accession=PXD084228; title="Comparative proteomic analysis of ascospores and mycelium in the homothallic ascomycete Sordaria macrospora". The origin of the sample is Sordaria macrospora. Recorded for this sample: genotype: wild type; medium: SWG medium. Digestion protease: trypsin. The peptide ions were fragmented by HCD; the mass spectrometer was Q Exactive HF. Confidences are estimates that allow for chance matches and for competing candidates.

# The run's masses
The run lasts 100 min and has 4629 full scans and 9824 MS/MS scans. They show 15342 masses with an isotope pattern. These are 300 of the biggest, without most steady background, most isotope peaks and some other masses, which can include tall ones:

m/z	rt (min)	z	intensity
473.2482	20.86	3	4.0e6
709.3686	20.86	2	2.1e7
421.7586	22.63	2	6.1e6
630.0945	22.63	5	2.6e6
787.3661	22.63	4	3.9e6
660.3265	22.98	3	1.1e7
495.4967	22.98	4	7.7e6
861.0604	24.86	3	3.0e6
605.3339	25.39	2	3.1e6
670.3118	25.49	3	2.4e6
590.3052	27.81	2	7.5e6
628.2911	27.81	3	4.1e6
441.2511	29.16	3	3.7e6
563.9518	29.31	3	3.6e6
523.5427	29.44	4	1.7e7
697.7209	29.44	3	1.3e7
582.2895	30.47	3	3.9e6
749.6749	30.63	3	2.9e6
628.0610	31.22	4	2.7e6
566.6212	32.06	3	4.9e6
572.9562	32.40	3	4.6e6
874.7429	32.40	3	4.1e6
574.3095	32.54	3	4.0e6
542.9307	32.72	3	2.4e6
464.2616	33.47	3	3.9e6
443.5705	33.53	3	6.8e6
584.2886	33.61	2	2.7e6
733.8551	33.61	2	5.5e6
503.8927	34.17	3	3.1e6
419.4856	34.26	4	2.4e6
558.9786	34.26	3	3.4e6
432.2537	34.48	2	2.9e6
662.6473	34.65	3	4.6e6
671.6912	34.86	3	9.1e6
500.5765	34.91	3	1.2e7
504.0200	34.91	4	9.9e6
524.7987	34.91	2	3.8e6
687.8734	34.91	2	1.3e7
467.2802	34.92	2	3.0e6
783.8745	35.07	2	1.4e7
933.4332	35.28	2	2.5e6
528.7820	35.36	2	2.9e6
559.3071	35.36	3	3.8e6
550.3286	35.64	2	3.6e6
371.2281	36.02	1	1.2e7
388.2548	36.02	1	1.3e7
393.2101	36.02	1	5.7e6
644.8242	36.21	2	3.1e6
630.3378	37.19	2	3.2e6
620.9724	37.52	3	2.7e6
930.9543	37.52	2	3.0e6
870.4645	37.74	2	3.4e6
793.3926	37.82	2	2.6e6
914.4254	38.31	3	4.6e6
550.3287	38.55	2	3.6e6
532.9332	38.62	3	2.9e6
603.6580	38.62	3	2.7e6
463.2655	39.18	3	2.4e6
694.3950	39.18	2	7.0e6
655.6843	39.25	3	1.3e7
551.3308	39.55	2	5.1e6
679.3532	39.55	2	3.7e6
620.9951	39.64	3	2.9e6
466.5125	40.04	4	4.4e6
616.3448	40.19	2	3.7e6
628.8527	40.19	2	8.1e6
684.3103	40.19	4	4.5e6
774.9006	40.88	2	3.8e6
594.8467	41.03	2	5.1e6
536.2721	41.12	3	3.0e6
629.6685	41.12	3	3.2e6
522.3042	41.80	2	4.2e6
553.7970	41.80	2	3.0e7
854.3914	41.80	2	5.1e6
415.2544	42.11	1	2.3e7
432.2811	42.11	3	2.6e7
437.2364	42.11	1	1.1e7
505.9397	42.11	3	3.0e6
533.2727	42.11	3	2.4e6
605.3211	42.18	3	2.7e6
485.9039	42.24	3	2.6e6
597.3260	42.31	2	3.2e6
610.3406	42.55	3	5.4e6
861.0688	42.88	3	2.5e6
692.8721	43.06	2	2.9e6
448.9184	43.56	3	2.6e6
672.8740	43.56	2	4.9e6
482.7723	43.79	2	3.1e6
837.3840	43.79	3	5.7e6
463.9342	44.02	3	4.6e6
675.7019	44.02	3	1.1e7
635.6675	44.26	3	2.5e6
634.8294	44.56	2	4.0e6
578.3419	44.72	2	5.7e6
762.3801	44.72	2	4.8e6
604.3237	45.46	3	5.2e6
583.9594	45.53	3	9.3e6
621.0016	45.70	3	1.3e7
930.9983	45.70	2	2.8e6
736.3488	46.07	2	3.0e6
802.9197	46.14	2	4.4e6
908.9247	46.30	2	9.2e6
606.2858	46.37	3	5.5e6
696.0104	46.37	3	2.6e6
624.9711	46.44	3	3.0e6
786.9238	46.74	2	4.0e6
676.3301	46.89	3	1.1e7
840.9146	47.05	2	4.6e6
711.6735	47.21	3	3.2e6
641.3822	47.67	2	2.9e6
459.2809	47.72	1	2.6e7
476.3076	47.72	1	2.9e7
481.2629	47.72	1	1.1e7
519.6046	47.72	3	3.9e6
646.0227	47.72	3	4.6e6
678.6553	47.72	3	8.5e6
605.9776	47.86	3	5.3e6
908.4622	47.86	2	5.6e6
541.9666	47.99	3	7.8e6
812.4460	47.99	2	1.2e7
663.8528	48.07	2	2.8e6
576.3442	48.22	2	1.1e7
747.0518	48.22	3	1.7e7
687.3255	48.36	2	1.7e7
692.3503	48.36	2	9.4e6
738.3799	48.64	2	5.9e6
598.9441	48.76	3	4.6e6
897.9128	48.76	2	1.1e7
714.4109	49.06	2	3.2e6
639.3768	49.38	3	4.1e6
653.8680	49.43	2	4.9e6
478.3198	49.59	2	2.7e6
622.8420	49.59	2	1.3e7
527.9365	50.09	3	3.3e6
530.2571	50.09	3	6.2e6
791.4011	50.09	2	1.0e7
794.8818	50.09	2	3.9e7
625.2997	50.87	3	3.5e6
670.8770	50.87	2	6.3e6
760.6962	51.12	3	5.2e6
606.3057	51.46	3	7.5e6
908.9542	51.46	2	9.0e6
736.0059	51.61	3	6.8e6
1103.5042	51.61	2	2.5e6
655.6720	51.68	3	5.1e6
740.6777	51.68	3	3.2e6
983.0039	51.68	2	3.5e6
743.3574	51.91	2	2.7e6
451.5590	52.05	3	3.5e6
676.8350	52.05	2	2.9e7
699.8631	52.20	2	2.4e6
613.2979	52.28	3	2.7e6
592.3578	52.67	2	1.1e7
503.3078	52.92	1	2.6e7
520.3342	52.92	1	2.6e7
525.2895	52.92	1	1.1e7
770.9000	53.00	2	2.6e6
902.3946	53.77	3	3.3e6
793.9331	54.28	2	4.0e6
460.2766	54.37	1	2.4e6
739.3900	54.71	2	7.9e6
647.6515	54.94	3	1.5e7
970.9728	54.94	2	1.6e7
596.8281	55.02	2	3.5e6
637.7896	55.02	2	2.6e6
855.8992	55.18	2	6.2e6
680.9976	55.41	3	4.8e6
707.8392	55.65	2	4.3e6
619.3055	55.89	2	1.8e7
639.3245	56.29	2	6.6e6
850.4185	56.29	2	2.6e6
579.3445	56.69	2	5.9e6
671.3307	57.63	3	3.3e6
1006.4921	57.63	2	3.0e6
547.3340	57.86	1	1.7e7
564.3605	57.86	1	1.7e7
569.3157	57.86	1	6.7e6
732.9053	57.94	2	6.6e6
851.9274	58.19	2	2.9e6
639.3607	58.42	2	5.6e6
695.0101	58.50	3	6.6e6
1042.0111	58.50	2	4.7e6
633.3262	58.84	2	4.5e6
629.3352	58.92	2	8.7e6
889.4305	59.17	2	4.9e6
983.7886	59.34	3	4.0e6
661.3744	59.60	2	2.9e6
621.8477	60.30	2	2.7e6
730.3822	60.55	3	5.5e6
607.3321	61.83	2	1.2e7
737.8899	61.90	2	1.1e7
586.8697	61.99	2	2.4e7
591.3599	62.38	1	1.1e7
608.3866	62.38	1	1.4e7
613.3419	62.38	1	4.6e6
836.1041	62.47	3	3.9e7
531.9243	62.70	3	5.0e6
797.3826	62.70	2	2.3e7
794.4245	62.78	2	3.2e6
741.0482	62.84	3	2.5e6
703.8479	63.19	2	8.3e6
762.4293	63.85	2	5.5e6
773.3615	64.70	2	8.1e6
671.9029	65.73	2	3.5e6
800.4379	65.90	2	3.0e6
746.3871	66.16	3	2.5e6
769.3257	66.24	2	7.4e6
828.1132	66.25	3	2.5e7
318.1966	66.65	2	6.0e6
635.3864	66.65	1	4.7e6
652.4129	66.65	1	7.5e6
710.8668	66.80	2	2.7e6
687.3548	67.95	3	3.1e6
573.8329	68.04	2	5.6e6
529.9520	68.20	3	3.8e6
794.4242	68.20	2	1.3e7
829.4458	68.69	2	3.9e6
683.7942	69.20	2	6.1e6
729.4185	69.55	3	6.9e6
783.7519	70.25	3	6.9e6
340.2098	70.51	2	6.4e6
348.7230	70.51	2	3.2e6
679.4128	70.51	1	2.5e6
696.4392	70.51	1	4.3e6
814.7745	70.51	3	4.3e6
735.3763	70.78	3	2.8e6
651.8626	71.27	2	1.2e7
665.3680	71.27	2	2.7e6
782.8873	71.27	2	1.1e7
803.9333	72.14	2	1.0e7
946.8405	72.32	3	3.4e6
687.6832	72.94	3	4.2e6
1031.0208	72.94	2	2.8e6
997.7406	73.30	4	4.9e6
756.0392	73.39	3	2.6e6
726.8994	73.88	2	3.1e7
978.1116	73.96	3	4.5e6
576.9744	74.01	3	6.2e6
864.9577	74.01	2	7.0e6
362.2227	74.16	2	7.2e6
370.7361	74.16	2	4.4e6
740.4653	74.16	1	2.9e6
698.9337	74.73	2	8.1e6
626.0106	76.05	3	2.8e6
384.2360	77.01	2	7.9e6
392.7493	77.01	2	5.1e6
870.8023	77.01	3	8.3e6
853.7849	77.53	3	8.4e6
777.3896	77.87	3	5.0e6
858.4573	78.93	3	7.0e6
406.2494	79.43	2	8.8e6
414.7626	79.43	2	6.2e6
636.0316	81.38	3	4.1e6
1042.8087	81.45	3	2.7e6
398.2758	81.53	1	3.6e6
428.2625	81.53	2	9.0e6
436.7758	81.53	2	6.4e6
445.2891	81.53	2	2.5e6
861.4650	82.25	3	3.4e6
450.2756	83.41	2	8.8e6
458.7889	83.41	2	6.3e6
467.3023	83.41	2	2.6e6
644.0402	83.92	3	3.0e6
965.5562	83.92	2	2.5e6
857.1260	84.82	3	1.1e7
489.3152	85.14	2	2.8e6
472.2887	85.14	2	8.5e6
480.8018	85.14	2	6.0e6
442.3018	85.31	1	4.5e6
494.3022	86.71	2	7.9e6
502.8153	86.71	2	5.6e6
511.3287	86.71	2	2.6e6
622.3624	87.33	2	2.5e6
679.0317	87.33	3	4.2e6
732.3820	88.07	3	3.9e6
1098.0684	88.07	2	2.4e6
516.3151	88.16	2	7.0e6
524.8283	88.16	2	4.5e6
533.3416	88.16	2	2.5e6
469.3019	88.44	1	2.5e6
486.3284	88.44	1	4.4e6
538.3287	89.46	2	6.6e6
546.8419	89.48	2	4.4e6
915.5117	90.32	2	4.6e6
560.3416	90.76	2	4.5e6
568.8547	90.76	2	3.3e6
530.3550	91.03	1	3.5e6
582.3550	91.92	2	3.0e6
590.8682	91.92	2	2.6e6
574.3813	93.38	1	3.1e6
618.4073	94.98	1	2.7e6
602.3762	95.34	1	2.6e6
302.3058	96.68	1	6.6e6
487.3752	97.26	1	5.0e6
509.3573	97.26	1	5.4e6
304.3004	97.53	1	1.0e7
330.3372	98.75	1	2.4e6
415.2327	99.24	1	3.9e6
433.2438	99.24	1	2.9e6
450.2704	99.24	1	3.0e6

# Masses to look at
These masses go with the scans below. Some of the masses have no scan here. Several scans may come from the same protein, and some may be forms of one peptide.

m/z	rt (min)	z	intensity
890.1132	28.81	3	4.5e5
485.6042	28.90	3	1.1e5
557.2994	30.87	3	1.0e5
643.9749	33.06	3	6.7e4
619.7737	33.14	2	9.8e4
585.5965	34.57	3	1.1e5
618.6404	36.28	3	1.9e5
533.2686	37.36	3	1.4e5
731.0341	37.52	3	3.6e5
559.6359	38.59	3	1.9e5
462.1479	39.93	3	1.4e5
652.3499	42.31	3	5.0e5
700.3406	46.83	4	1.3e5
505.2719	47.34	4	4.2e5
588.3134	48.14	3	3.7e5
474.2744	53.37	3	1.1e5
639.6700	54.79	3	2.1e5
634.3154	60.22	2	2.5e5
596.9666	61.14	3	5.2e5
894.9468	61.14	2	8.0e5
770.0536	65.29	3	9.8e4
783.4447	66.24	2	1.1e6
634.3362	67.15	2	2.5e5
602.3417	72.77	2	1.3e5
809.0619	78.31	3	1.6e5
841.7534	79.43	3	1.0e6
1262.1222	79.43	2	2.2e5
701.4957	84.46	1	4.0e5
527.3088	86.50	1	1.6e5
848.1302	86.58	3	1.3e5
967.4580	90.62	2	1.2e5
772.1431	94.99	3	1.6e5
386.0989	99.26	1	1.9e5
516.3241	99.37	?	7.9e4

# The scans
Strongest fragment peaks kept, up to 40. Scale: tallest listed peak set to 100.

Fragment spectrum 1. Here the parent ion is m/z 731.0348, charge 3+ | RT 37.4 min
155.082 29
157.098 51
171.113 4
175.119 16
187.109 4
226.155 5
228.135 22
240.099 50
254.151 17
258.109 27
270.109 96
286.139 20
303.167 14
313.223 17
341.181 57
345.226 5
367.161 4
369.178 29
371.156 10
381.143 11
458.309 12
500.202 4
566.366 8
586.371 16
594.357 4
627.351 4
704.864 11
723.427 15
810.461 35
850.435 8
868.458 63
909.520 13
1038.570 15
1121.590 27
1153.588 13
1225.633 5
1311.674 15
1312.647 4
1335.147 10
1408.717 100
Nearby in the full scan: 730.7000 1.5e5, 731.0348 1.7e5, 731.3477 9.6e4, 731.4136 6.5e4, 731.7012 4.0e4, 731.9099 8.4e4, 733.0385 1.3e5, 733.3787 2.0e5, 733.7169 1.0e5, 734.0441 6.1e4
Interpreted peaks: y1 +R (175.119); y3 +AV (345.226); y4 +L (458.309); y5 +Q (586.371); y6 +H (723.427); y7 +S (810.461); y8 +V (909.520); y9 +E (1038.570); y10 +D (1153.588); y12 +SA (1311.674); y13 +P (1408.717); y13++ (704.864); b2 +GV (157.098); b3 +E (286.139); int. PGD (270.109); int. PGDV (369.178); int. PSAD (371.156); int. PSADE (500.202)
Best candidate: GVEQPGDVPSADEVSHQLAVR isolated at M+1 (firm)

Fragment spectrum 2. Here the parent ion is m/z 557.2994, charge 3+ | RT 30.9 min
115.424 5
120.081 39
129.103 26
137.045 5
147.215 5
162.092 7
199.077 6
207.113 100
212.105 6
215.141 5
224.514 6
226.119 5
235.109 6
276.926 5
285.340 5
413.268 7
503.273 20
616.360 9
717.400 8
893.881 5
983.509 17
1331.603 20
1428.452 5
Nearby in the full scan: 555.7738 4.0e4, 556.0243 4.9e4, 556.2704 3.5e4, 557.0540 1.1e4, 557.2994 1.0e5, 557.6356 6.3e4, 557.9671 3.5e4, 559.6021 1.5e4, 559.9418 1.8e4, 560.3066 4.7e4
Interpreted peaks: y4 (503.273); y5 +I (616.360); y6 +T (717.400); y8 +EH (983.509); b2 +SF (235.109); a2 (207.113); int. PN (212.105); int. TI (215.141); immonium F (120.081)
Best candidate: SFPNKIEHTIAWAR (good)

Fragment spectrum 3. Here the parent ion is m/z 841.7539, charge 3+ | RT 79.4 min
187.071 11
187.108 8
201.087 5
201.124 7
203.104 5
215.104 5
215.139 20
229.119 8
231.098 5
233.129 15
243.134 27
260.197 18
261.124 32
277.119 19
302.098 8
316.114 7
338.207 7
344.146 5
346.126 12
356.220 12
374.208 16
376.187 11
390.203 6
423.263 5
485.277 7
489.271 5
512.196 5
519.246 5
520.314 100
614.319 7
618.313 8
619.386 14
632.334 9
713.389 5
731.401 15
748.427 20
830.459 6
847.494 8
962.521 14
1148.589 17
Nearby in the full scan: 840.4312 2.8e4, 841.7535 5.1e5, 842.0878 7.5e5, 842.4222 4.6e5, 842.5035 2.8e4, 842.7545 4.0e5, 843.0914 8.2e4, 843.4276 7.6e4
Interpreted peaks: y2 +IK (260.197); y3 +Y (423.263); y4 +P (520.314); y5 +V (619.386); y6 +E (748.427); y7 +V (847.494); y8 +D (962.521); y10 +GE (1148.589); b2 +EL (243.134); b3 +I (356.220); b5 +FE (632.334); b6 +V (731.401); b7 +V (830.459); b3-H2O (338.207); b4-H2O (485.277); b5-H2O (614.319); b6-H2O (713.389); a2 (215.139); int. DA (187.071); int. DV-CO (187.108); int. AE (201.087); int. VT (201.124); int. TE-CO (203.104); int. DV (215.104); int. EV (229.119); int. TE (231.098); int. PY-CO (233.129); int. PY (261.124); int. FE (277.119); int. GED (302.098); int. EDA (316.114); int. EDV (344.146); int. TED (346.126); int. PYI (374.208); int. FEV (376.187); int. IFE (390.203); int. IFEV (489.271)
Best candidate: ELIFEVVTEDAEGEDVEVPYIK (firm)

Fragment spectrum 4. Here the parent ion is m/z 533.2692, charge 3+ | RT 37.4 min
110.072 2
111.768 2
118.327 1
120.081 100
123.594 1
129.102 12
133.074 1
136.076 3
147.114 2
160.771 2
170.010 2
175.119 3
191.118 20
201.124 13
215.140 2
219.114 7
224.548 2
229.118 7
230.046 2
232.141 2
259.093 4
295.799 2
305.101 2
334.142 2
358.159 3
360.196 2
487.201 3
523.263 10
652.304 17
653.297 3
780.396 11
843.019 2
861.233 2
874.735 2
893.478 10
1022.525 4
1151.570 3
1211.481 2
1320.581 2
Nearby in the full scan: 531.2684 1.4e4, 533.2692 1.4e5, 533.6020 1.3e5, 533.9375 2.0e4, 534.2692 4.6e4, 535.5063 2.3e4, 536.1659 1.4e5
Interpreted peaks: y1 +R (175.119); y2 +G (232.141); y3 +Q (360.196); y4 +Y (523.263); y5 +E (652.304); y6 +K (780.396); y7 +L (893.478); y8 +E (1022.525); y9 +E (1151.570); b2 +FA (219.114); b3 +D (334.142); a2 (191.118); int. DL-CO (201.124); int. DL (229.118); int. EE (259.093); int. DLE (358.159); int. DLEE (487.201); immonium F (120.081); immonium Y (136.076)
Best candidate: FADLEELKEYQGR (firm)

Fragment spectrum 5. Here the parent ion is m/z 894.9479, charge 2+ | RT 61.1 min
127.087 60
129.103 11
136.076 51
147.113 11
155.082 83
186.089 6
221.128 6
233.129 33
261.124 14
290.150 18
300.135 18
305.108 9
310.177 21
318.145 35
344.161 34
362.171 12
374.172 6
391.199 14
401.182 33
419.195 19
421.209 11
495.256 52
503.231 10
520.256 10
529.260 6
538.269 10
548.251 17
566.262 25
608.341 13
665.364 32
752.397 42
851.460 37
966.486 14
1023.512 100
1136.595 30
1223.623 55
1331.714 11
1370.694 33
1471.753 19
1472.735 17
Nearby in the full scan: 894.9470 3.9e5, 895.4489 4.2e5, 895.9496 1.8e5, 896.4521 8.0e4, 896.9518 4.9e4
Interpreted peaks: y1 +K (147.113); y2 +Y (310.177); y4 +GQ (495.256); y5 +L (608.341); y6 +G (665.364); y7 +S (752.397); y8 +V (851.460); y9 +D (966.486); y10 +G (1023.512); y11 +I (1136.595); y12 +S (1223.623); y13 +F (1370.694); y14 +T (1471.753); b2 +GP (155.082); b3 +Y (318.145); b4 +T (419.195); b5 +F (566.262); y1-H2O (129.103); y3-NH3 (421.209); b3-H2O (300.135); b4-H2O (401.182); b5-H2O (548.251); a2 (127.087); a3 (290.150); a4 (391.199); a5 (538.269); int. GQ (186.089); int. PY-CO (233.129); int. PY (261.124); int. PYT-H2O (344.161); int. PYT (362.171); immonium Y (136.076)
Best candidate: GPYTFSIGDVSGLGQYK (firm)

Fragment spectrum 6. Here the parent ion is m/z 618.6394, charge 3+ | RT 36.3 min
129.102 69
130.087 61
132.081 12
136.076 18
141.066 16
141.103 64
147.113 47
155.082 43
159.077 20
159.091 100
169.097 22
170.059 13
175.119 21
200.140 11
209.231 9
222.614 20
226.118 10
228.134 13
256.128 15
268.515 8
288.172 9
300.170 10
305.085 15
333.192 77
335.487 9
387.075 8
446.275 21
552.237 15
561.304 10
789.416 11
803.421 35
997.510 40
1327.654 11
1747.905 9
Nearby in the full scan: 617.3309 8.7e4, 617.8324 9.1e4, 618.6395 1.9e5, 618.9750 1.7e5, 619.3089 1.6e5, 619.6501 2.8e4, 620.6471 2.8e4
Interpreted peaks: y1 +K (147.113); y2 +W (333.192); y3 +I (446.275); y4 +D (561.304); y6 +EI (803.421); y8 +GH (997.510); y12 (1327.654); b2 +AP (169.097); b3 +G (226.118); y1-H2O (129.102); y1-NH3 (130.087); a2 (141.103); int. GT-H2O (141.066); int. PG (155.082); int. GT (159.077); int. PGT (256.128); int. IW (300.170); immonium W (159.091)
Best candidate: APGTEAGSSVGHEIDIWK (firm)

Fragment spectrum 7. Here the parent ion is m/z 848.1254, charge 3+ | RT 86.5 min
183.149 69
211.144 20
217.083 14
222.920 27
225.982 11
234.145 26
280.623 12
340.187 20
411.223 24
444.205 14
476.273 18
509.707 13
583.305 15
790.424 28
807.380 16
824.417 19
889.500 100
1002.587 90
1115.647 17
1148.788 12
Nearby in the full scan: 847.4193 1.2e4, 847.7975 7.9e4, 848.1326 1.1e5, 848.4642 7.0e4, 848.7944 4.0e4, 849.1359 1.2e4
Interpreted peaks: y2 +SK (234.145); y4 +EI (476.273); y7 +NSL (790.424); y8 +V (889.500); y9 +I (1002.587); y10 +I (1115.647); b6 (583.305); int. PI-CO (183.149); int. PI (211.144); int. DT (217.083); int. PIE (340.187); int. PIEA (411.223)
Best candidate: ATPIEALDN(+0.98)ALDTTIIVNSLEISK (tentative); else ATPIEALDNALDTTIIVNSLEISK isolated at M+1 (tentative)
Deamidation and a 13C precursor both add about 1 Da.

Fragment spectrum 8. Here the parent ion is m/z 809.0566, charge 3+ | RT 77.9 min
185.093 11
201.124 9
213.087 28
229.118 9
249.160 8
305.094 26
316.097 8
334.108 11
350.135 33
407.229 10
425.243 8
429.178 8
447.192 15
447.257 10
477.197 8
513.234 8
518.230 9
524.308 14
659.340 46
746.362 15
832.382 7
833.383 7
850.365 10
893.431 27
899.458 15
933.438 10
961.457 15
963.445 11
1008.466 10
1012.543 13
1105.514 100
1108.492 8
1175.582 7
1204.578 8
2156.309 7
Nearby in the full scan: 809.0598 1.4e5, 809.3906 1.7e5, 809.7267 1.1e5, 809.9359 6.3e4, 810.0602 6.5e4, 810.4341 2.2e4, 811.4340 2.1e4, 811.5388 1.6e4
Interpreted peaks: y4 (447.257); y6 +PD (659.340); y7 +S (746.362); y8 +F (893.431); y9 +D (1008.466); y10 +P (1105.514); y11 +V (1204.578); b3 +ADY (350.135); b9 (961.457); b10 +M(+15.99) (1108.492); int. SP (185.093); int. PD (213.087); int. EGM(+15.99)-H2O (316.097); int. EGM(+15.99) (334.108); int. LEGM(+15.99) (447.192)
Best candidate: ADYLQALEGM(+15.99)IVPDFSPDSNVK (good)

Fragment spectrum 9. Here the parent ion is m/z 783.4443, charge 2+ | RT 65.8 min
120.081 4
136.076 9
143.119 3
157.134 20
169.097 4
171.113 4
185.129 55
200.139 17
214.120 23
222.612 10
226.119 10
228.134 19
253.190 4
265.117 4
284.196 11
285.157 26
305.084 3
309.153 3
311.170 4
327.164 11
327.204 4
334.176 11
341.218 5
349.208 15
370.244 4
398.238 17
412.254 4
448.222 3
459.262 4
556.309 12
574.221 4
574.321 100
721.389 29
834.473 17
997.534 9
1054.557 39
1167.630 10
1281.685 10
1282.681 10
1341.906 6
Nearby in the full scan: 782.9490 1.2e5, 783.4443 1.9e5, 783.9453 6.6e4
Interpreted peaks: none
Best candidate: unknown

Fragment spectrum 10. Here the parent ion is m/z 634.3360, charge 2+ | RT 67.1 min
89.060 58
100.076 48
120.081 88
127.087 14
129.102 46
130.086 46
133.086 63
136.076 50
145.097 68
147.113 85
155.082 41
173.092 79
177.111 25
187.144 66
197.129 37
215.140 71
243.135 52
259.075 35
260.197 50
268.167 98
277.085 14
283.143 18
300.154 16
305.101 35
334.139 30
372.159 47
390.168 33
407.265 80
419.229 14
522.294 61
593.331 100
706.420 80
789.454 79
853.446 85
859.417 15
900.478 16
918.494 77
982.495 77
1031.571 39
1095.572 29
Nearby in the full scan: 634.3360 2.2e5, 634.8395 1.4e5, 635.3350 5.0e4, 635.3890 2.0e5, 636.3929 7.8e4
Interpreted peaks: y1 +K (147.113); y2 +L (260.197); y3 +F (407.265); y4 +D (522.294); y5 +A (593.331); y6 +L (706.420); y7 +M(+15.99) (853.446); y8 +E (982.495); y9 +L (1095.572); b2 +AT (173.092); y1-H2O (129.102); y1-NH3 (130.086); y7-CH4SO (789.454); y8-CH4SO (918.494); b2-H2O (155.082); b3-H2O (268.167); a2 (145.097); int. TL-CO (187.144); int. TL-H2O (197.129); int. TL (215.140); int. LE (243.135); int. EM(+15.99)-H2O (259.075); int. EM(+15.99) (277.085); int. LAD (300.154); int. ADF (334.139); int. LEM(+15.99)-H2O (372.159); int. LEM(+15.99) (390.168); immonium F (120.081)
Best candidate: ATLEM(+15.99)LADFLK (firm)

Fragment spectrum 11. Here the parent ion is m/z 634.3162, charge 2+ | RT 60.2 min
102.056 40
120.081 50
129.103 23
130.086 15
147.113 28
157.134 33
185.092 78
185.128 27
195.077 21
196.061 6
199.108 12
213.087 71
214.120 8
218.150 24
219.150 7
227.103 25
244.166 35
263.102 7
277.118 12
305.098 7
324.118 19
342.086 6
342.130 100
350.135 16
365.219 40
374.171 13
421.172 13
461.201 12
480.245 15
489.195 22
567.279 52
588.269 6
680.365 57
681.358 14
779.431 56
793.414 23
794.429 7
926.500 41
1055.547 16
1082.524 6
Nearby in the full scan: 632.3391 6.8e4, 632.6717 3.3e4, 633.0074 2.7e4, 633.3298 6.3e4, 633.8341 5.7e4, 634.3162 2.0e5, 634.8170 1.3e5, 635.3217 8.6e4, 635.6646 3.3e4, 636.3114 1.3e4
Interpreted peaks: y1 +K (147.113); y2 +A (218.150); y3 +F (365.219); y4 +D (480.245); y5 +S (567.279); y6 +I (680.365); y7 +V (779.431); y8 +F (926.500); y9 +E (1055.547); b2 +DP (213.087); b3 +E (342.130); b4 +F (489.195); b5 +V (588.269); y1-H2O (129.103); y1-NH3 (130.086); b2-H2O (195.077); b3-H2O (324.118); a2 (185.092); a4 (461.201); int. PE-CO (199.108); int. PE (227.103); int. DF (263.102); int. EF (277.118); int. SDF (350.135); int. PEF (374.171); int. SDFA (421.172); immonium E (102.056); immonium F (120.081)
Best candidate: DPEFVISDFAK (firm)

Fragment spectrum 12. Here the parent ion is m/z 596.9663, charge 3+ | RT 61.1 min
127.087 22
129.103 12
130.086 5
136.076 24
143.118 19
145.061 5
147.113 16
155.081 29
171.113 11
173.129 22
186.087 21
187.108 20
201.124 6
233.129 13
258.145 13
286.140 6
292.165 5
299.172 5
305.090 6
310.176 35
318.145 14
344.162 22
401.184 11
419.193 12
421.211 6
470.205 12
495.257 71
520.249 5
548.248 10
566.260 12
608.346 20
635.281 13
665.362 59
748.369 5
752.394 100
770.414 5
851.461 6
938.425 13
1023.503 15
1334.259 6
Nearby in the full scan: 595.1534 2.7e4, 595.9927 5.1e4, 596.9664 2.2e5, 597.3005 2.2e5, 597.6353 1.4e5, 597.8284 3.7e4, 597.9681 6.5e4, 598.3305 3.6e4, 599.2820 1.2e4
Same neutral mass as scan 5, in a different charge state and at about the same time. Recurring here: that scan's y1, y2, y4, y5, y6, y7, y8 and y10.
Interpreted peaks: y1 +K (147.113); y2 +Y (310.176); y4 +GQ (495.257); y5 +L (608.346); y6 +G (665.362); y7 +S (752.394); y8 +V (851.461); y10 +GD (1023.503); b2 +GP (155.081); b3 +Y (318.145); b4 +T (419.193); b5 +F (566.260); b9 (938.425); y1-H2O (129.103); y1-NH3 (130.086); y2-H2O (292.165); y3-NH3 (421.211); b4-H2O (401.184); b5-H2O (548.248); b6-H2O (635.281); b7-H2O (748.369); a2 (127.087); int. IG-CO (143.118); int. SG (145.061); int. IG (171.113); int. SI-CO (173.129); int. GQ (186.087); int. VS (187.108); int. SI (201.124); int. SIG (258.145); int. IGD (286.140); int. LGQ (299.172); immonium Y (136.076)
Best candidate: GPYTFSIGDVSGLGQYK (firm)

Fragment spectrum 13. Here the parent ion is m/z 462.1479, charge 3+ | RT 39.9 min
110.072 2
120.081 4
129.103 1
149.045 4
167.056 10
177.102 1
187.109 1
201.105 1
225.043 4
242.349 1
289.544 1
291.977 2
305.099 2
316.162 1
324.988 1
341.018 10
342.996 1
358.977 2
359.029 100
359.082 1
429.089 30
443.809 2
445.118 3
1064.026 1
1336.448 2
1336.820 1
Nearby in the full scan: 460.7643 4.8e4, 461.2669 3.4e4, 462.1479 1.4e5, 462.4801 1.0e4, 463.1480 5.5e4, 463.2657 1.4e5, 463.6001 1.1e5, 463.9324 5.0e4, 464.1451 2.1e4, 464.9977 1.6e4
Interpreted peaks: none
Best candidate: unknown

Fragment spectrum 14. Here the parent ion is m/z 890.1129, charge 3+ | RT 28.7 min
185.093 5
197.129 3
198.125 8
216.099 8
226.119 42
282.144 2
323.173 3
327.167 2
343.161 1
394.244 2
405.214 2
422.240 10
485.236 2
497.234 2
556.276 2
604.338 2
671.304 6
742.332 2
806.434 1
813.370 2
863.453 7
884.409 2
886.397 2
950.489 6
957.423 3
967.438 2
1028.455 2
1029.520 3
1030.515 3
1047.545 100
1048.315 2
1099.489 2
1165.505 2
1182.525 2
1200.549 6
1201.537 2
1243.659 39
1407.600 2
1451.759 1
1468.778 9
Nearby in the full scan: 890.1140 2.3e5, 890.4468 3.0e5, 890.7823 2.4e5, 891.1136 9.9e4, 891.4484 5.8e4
Interpreted peaks: y6 (604.338); y8 +TT (806.434); y9 +G (863.453); y10 +S (950.489); y11 +P (1047.545); y13 +PV (1243.659); y15 +PQ (1468.778); b2 +TN (216.099); b9 (886.397); b10 +A (957.423); b11 +A (1028.455); b12 +A (1099.489); b13 +T (1200.549); y11-H2O (1029.520); y11-NH3 (1030.515); y15-NH3 (1451.759); b5-H2O (497.234); b13-H2O (1182.525); int. PS (185.093); int. PV (197.129); int. PQ-CO (198.125); int. PQ (226.119); int. TPQ (327.167); int. PSGT (343.161); int. PQPV (422.240); int. PTTGQ (485.236)
Best candidate: TNPTTGQADAAATPQPVPSGTTAATVSR (good)

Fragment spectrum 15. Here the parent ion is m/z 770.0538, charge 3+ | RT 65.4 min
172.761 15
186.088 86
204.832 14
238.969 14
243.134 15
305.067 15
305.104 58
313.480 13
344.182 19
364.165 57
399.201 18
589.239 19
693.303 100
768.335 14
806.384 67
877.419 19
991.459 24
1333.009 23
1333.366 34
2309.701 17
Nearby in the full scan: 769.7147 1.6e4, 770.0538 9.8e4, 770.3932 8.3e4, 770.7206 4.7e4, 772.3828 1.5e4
Interpreted peaks: y3 +C(+57.02)GK (364.165); y6 +SQN (693.303); y7 +L (806.384); y8 +A (877.419); y9 +N (991.459); b2 +NA (186.088); b4 +NV (399.201); y5-NH3 (589.239); int. LE (243.134); int. TLE (344.182)
Best candidate: NANVQLYTLEVANALSQNC(+57.02)GK isolated at M+1 (good)

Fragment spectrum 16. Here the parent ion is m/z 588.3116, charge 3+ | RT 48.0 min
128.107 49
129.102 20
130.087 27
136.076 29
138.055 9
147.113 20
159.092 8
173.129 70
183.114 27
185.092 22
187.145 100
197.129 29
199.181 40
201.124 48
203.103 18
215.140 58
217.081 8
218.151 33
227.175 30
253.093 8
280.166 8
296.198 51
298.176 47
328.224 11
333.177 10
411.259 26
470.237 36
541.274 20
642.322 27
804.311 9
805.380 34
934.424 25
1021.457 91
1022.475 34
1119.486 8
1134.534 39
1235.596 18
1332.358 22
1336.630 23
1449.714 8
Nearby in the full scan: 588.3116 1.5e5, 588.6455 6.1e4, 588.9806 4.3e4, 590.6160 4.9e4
Interpreted peaks: y1 +K (147.113); y2 +A (218.151); y3 +D (333.177); y4 +H (470.237); y5 +A (541.274); y6 +T (642.322); y7 +Y (805.380); y8 +E (934.424); y9 +S (1021.457); y10 +L (1134.534); y11 +T (1235.596); y12 +T (1336.630); y13 +L (1449.714); b2 +VT (201.124); y1-H2O (129.102); y1-NH3 (130.087); b2-H2O (183.114); b3-H2O (296.198); a2 (173.129); int. TT-H2O (185.092); int. TI-CO (187.145); int. TI-H2O (197.129); int. IL-CO (199.181); int. TT (203.103); int. TI (215.140); int. SE (217.081); int. IL (227.175); int. HD (253.093); int. TIL (328.224); immonium Y (136.076)
Best candidate: VTILTTLSEYTAHDAK (firm)

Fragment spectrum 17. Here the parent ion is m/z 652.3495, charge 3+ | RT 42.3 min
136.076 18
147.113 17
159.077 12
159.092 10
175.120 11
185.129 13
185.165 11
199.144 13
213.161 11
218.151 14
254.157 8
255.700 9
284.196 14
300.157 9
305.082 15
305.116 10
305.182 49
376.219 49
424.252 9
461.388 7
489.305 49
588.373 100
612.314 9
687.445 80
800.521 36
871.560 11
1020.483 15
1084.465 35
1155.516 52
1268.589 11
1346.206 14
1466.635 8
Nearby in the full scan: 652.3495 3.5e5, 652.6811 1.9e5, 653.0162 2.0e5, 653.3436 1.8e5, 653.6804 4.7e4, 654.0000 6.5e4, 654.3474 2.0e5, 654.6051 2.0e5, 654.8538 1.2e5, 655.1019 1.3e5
Interpreted peaks: y1 +K (147.113); y2 +A (218.151); y3 +S (305.182); y4 +A (376.219); y5 +I (489.305); y6 +V (588.373); y7 +V (687.445); y8 +L (800.521); y9 +A (871.560); b9 (1084.465); b10 +A (1155.516); b11 +L (1268.589); b3-H2O++ (175.120); int. AS (159.077); int. AL (185.129); int. LV-CO (185.165); int. VV (199.144); int. LV (213.161); int. ALV (284.196); int. DAL (300.157)
Best candidate: LPRPM(+15.99)NDEDALVVIASAK (firm)

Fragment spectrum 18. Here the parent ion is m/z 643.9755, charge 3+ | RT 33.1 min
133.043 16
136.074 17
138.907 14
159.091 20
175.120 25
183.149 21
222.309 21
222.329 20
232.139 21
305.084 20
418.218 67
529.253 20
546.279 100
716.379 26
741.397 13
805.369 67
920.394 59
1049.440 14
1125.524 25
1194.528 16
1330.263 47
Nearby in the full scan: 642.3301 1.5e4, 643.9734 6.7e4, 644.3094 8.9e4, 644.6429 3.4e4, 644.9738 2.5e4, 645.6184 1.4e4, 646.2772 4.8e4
Interpreted peaks: y1 +R (175.120); y2 +G (232.139); y3 +W (418.218); y4 +Q (546.279); y6 +C(+57.02)V (805.369); y7 +D (920.394); y8 +E (1049.440); b9 (1125.524); y4-NH3 (529.253); b6-H2O (716.379); immonium C(cam) (133.043); immonium W (159.091)
Best candidate: HERPLTFEDC(+57.02)VQWGR (firm)

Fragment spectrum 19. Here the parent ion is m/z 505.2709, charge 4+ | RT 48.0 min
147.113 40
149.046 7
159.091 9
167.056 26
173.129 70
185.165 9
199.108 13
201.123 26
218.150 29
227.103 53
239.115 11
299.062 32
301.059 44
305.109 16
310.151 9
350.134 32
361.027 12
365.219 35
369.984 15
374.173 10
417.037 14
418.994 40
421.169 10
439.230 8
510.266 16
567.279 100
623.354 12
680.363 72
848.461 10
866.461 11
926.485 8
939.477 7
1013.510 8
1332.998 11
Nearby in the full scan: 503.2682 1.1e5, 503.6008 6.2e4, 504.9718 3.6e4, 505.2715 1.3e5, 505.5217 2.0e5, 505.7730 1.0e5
Compared with scan 11, the neutral mass is about 750.44 Da heavier. Shared peaks include that scan's y1, y2, y3, y5 and y6.
Interpreted peaks: y1 +K (147.113); y2 +A (218.150); y3 +F (365.219); y5 +SD (567.279); y6 +I (680.363); b2 +SI (201.123); b4 +TH (439.230); b5 +A (510.266); b6 +L (623.354); b8-H2O (848.461); a2 (173.129); int. PE-CO (199.108); int. PE (227.103); int. TH (239.115); int. THA (310.151); int. SDF (350.134); int. PEF (374.173); int. SDFA (421.169)
Best candidate: SITHALKDPEFVISDFAK (firm)

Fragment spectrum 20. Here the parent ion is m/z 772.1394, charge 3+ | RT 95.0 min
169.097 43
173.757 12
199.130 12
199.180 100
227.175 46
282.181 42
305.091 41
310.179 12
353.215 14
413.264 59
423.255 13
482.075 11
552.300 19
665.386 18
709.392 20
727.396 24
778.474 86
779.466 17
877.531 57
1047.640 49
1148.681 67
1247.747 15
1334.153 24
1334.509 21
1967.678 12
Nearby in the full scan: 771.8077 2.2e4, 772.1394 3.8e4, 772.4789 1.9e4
Interpreted peaks: y2 +YK (310.179); y3 +L (423.255); y4 +E (552.300); y5 +I (665.386); y6 +I (778.474); y7 +V (877.531); y9 +GL (1047.640); y10 +T (1148.681); y11 +V (1247.747); b2 +II (227.175); a2 (199.180); int. PA (169.097); int. IPA (282.181); int. PAIA (353.215)
Best candidate: IIPAIATTTALVTGLVIIELYK isolated at M+1 (good)

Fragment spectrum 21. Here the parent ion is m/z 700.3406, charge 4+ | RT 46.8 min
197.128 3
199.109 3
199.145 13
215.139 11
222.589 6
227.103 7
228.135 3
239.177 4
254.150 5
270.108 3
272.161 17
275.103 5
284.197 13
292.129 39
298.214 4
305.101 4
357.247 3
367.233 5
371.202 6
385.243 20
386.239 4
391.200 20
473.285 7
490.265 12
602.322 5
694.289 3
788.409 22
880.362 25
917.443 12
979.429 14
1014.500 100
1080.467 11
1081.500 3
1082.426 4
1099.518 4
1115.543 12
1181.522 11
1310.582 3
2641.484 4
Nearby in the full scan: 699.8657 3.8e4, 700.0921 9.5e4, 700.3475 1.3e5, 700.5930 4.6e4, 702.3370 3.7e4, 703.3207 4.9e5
Interpreted peaks: y3 +HSK (371.202); y5 +YC(+57.02) (694.289); y7 +GE (880.362); y8 +V (979.429); y9 +T (1080.467); y10 +T (1181.522); b2 +YQ (292.129); b3 +V (391.200); b4 +V (490.265); b2-NH3 (275.103); int. VVV (298.214)
Best candidate: YQVVVLTN(+0.98)QNTDLQTTVGEYC(+57.02)HSK (speculative); else YQVVVLTNQN(+0.98)TDLQTTVGEYC(+57.02)HSK (speculative); else YQVVVLTNQNTDLQ(+0.98)TTVGEYC(+57.02)HSK (speculative); else YQVVVLTNQNTDLQTTVGEYC(+57.02)HSK isolated at M+1 (speculative)
Deamidation and a 13C precursor both add about 1 Da.

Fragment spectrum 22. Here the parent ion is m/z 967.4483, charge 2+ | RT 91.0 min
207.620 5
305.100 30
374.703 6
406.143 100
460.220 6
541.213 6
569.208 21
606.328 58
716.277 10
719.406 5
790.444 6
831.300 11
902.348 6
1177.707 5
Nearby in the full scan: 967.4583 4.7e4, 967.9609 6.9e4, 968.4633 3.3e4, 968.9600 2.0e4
Interpreted peaks: y5 (606.328); y6 +L (719.406); y7 +A (790.444); b3 +(-17.03)-QFM(+15.99) (406.143); b4 +Y (569.208); b5 +F (716.277); b6 +D (831.300); b7 +A (902.348); a4 (541.213); int. PTNF (460.220)
Best candidate: (-17.03)-QFM(+15.99)YFDALEALPTNFK (good)

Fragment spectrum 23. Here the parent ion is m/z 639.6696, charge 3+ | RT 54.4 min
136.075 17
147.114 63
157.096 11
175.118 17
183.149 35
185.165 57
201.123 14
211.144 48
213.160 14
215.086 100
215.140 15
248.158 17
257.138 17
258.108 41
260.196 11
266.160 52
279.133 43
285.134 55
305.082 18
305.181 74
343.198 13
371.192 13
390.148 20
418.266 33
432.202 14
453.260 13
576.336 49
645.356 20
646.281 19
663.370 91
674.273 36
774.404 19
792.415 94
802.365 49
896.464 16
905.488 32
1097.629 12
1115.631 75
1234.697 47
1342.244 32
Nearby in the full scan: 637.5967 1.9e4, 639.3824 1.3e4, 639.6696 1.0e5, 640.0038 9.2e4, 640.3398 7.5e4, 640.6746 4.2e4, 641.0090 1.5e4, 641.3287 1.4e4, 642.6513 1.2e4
Interpreted peaks: y1 +K (147.114); y2 +T (248.158); y3 +G (305.181); y4 +L (418.266); y6 +GT (576.336); y7 +S (663.370); y8 +E (792.415); y9 +L (905.488); y9++ (453.260); y11 +PL (1115.631); b3 +C(+39.99)VF (390.148); b5 +FH (674.273); b6 +K (802.365); y4-NH3++ (201.123); y7-H2O (645.356); y8-H2O (774.404); y11-H2O (1097.629); a2 (215.086); a5 (646.281); int. PL-CO (183.149); int. PL (211.144); int. TL (215.140); int. FH-CO (257.138); int. HK (266.160); int. FH (285.134); int. FFH (432.202)
Best candidate: C(+39.99)VFFHKPLLESGTLGTK (fair)

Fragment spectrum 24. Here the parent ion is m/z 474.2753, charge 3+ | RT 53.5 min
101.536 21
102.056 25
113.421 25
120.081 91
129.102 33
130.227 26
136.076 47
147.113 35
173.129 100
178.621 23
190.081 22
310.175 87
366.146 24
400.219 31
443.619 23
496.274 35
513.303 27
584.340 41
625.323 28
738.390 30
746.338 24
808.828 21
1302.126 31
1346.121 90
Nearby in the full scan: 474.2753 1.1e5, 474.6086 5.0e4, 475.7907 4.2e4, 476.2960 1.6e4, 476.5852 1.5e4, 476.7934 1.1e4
Interpreted peaks: y1 +K (147.113); y2 +Y (310.175); y4 +SV (496.274); y5 +E (625.323); b4 (400.219); b5 +I (513.303); b6 +A (584.340); y1-H2O (129.102); immonium E (102.056); immonium Y (136.076)
Best candidate: KGDVIAVLESVYK (firm)

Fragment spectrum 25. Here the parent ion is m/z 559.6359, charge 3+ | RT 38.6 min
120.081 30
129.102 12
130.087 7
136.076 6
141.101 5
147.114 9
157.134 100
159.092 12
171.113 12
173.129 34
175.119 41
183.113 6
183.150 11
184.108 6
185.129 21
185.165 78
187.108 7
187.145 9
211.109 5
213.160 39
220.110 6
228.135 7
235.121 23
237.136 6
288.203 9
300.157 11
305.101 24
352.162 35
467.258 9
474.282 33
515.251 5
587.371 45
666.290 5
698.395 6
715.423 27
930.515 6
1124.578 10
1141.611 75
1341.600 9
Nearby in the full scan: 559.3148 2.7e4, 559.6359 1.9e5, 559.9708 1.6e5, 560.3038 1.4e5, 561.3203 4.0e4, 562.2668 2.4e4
Interpreted peaks: y1 +R (175.119); y2 +I (288.203); y3 +W (474.282); y4 +L (587.371); y5 +Q (715.423); y7 +NT (930.515); y9 +PN (1141.611); b2 +AL (185.129); b3 +D (300.157); y5-NH3 (698.395); y9-NH3 (1124.578); a2 (157.134); int. HP (235.121); int. VH (237.136); int. DVH (352.162); immonium W (159.092)
Best candidate: ALDVHPNNTQLWIR (firm)

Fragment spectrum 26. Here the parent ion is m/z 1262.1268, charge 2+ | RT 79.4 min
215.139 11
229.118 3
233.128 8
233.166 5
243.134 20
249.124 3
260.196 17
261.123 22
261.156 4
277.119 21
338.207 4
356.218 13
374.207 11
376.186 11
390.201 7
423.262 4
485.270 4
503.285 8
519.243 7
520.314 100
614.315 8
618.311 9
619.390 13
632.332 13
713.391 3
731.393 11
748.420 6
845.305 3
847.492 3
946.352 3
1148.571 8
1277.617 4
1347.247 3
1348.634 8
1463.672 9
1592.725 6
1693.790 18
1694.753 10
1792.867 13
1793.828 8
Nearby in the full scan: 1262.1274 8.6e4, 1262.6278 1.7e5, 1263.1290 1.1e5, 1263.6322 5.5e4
Same neutral mass as scan 3, at another charge and at about the same time. Recurring here: that scan's b6, y2, y3, y4, y5, y6, y7 and y10.
Interpreted peaks: y2 +IK (260.196); y3 +Y (423.262); y4 +P (520.314); y5 +V (619.390); y6 +E (748.420); y7 +V (847.492); y10 +GED (1148.571); y11 +E (1277.617); y13 +DA (1463.672); y14 +E (1592.725); y15 +T (1693.790); y16 +V (1792.867); b2 +EL (243.134); b3 +I (356.218); b4 +F (503.285); b5 +E (632.332); b6 +V (731.393); b3-H2O (338.207); b4-H2O (485.270); b5-H2O (614.315); b6-H2O (713.391); a2 (215.139); int. EV (229.118); int. PY-CO (233.128); int. FE-CO (249.124); int. PY (261.123); int. FE (277.119); int. PYI (374.207); int. FEV (376.186); int. IFE (390.201)
Best candidate: ELIFEVVTEDAEGEDVEVPYIK (firm)

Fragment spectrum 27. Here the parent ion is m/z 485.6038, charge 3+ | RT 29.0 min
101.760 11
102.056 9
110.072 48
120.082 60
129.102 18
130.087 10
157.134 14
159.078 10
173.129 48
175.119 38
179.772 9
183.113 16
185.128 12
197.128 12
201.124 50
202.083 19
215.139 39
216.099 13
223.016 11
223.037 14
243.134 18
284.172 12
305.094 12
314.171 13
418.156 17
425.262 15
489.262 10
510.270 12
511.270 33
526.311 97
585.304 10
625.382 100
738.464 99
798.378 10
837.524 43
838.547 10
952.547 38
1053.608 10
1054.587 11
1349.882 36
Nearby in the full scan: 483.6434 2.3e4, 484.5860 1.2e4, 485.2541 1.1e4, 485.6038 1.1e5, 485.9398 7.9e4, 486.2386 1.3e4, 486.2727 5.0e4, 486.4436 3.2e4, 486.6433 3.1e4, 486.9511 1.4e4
Interpreted peaks: y1 +R (175.119); y3 +HL (425.262); y4 +T (526.311); y5 +V (625.382); y6 +L (738.464); y7 +V (837.524); y9 +TD (1053.608); b2 +LS (201.124); b2-H2O (183.113); a2 (173.129); int. SN (202.083); int. NT (216.099); int. SNTD (418.156); immonium H (110.072)
Best candidate: LSSNTDVLVTHLR (firm)

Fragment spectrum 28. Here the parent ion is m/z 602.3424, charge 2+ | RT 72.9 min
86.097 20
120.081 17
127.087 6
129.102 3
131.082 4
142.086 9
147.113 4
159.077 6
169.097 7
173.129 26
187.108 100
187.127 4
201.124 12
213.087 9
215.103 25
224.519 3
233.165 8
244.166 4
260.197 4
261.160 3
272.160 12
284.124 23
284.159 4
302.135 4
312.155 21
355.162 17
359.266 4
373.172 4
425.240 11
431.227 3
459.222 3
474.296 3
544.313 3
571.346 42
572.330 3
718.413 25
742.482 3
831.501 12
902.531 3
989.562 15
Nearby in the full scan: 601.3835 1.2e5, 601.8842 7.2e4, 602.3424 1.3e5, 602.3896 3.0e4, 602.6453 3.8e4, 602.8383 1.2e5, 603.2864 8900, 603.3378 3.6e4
Interpreted peaks: y1 +K (147.113); y2 +L (260.197); y3 +V (359.266); y4 +D (474.296); y5 +P (571.346); y6 +F (718.413); y7 +L (831.501); y8 +A (902.531); y9 +S (989.562); b2 +DV (215.103); b3 +S (302.135); b4 +A (373.172); y1-H2O (129.102); b3-H2O (284.124); b4-H2O (355.162); a2 (187.108); int. SA-CO (131.082); int. SA (159.077); int. PD (213.087); int. LF-CO (233.165); int. LF (261.160); int. SAL (272.160); int. PDV (312.155); int. PDVL (425.240); int. FPDV (459.222); immonium L/I (86.097); immonium F (120.081)
Best candidate: DVSALFPDVLK (good)

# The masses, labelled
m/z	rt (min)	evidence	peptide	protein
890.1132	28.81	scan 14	TNPTTGQADAAATPQPVPSGTTAATVSR	Class E vacuolar protein-sorting machinery protein HSE1 (A0A8S8ZXP3)
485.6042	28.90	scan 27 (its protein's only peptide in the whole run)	LSSNTDVLVTHLR	Uncharacterized protein (A0A8S8ZSH8) (rests on one peptide)
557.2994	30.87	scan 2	SFPNKIEHTIAWAR	Ubiquitin-activating enzyme E1 1 (A0A8S9A3E3)
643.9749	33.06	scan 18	HERPLTFEDC(+57.02)VQWGR	Ubiquitin-activating enzyme E1 1 (A0A8S9A3E3)
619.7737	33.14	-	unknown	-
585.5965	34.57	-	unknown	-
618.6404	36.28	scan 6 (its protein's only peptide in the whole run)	APGTEAGSSVGHEIDIWK	Ubiquitin-protein ligase E3A N-terminal zinc-binding domain-containing protein (A0A8S9A3Y0) (rests on one peptide)
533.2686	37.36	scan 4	FADLEELKEYQGR	Pre-mRNA-splicing factor Syf1-like N-terminal HAT-repeats domain-containing protein (A0A8S9A3W2)
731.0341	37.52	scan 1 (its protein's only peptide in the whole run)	GVEQPGDVPSADEVSHQLAVR isolated at M+1	Uncharacterized protein (A0A8S8ZSH8) (rests on one peptide)
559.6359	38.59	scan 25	ALDVHPNNTQLWIR	Pre-mRNA-splicing factor Syf1-like N-terminal HAT-repeats domain-containing protein (A0A8S9A3W2)
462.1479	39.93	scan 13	unknown	-
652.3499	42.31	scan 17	LPRPM(+15.99)NDEDALVVIASAK	Ubiquitin-activating enzyme E1 1 (A0A8S9A3E3)
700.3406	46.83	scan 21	YQVVVLTN(+0.98)QNTDLQTTVGEYC(+57.02)HSK (uncertain)	Ubiquitin-activating enzyme E1 1 (A0A8S9A3E3)
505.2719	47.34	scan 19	SITHALKDPEFVISDFAK	Ubiquitin-activating enzyme E1 1 (A0A8S9A3E3)
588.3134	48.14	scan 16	VTILTTLSEYTAHDAK	AP complex subunit beta (A0A8S8ZAG0)
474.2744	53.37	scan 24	KGDVIAVLESVYK	Class E vacuolar protein-sorting machinery protein HSE1 (A0A8S8ZXP3)
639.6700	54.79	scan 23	C(+39.99)VFFHKPLLESGTLGTK (uncertain)	Ubiquitin-activating enzyme E1 1 (A0A8S9A3E3), if the peptide is right
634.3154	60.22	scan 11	DPEFVISDFAK	Ubiquitin-activating enzyme E1 1 (A0A8S9A3E3)
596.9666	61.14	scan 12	GPYTFSIGDVSGLGQYK	Ubiquitin-activating enzyme E1 1 (A0A8S9A3E3)
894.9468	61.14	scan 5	GPYTFSIGDVSGLGQYK	Ubiquitin-activating enzyme E1 1 (A0A8S9A3E3)
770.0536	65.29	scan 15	NANVQLYTLEVANALSQNC(+57.02)GK isolated at M+1	Class E vacuolar protein-sorting machinery protein HSE1 (A0A8S8ZXP3)
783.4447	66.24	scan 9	unknown	-
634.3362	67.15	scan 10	ATLEM(+15.99)LADFLK	Ubiquitin-activating enzyme E1 1 (A0A8S9A3E3)
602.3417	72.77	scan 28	DVSALFPDVLK	AP complex subunit beta (A0A8S8ZAG0)
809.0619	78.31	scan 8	ADYLQALEGM(+15.99)IVPDFSPDSNVK	Ubiquitin-activating enzyme E1 1 (A0A8S9A3E3)
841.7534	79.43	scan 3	ELIFEVVTEDAEGEDVEVPYIK	Ubiquitin-activating enzyme E1 1 (A0A8S9A3E3)
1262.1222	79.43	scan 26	ELIFEVVTEDAEGEDVEVPYIK	Ubiquitin-activating enzyme E1 1 (A0A8S9A3E3)
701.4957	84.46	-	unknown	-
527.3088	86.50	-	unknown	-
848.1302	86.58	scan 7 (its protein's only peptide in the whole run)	ATPIEALDN(+0.98)ALDTTIIVNSLEISK (uncertain)	Uncharacterized protein (A0A8S8ZSH8) (rests on one peptide)
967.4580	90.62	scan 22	(-17.03)-QFM(+15.99)YFDALEALPTNFK	Ubiquitin-activating enzyme E1 1 (A0A8S9A3E3)
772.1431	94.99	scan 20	IIPAIATTTALVTGLVIIELYK isolated at M+1	Ubiquitin-activating enzyme E1 1 (A0A8S9A3E3)
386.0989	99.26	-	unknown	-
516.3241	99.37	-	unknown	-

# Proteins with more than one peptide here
- Scans 1, 7 and 27: 3 peptides of Uncharacterized protein (SMACR_08088, A0A8S8ZSH8). These scans cover residues 142-165, 239-251 and 664-684 of its 1008 residues.
- Scans 2, 3, 5, 8, 10, 11, 12, 17, 18, 19, 20, 21, 22 and 26: 12 peptides of Ubiquitin-activating enzyme E1 1 (SMACR_01774, A0A8S9A3E3). These scans cover residues 140-163, 250-266, 284-301, 325-342, 398-413, 613-626, 662-687, 762-783, 870-891 and 1010-1031 of its 1035 residues. Scan 23 may belong here too.
- Scans 4 and 25: 2 peptides of Pre-mRNA-splicing factor Syf1-like N-terminal HAT-repeats domain-containing protein (SMACR_04300, A0A8S9A3W2). These scans cover residues 44-56 and 98-111 of its 694 residues.
- Scans 14, 15 and 24: 3 peptides of Class E vacuolar protein-sorting machinery protein HSE1 (SMACR_03471, A0A8S8ZXP3). These scans cover residues 59-79, 217-244 and 263-275 of its 752 residues.
- Scans 16 and 28: 2 peptides of AP complex subunit beta (SMACR_06034, A0A8S8ZAG0). These scans cover residues 50-60 and 224-239 of its 752 residues.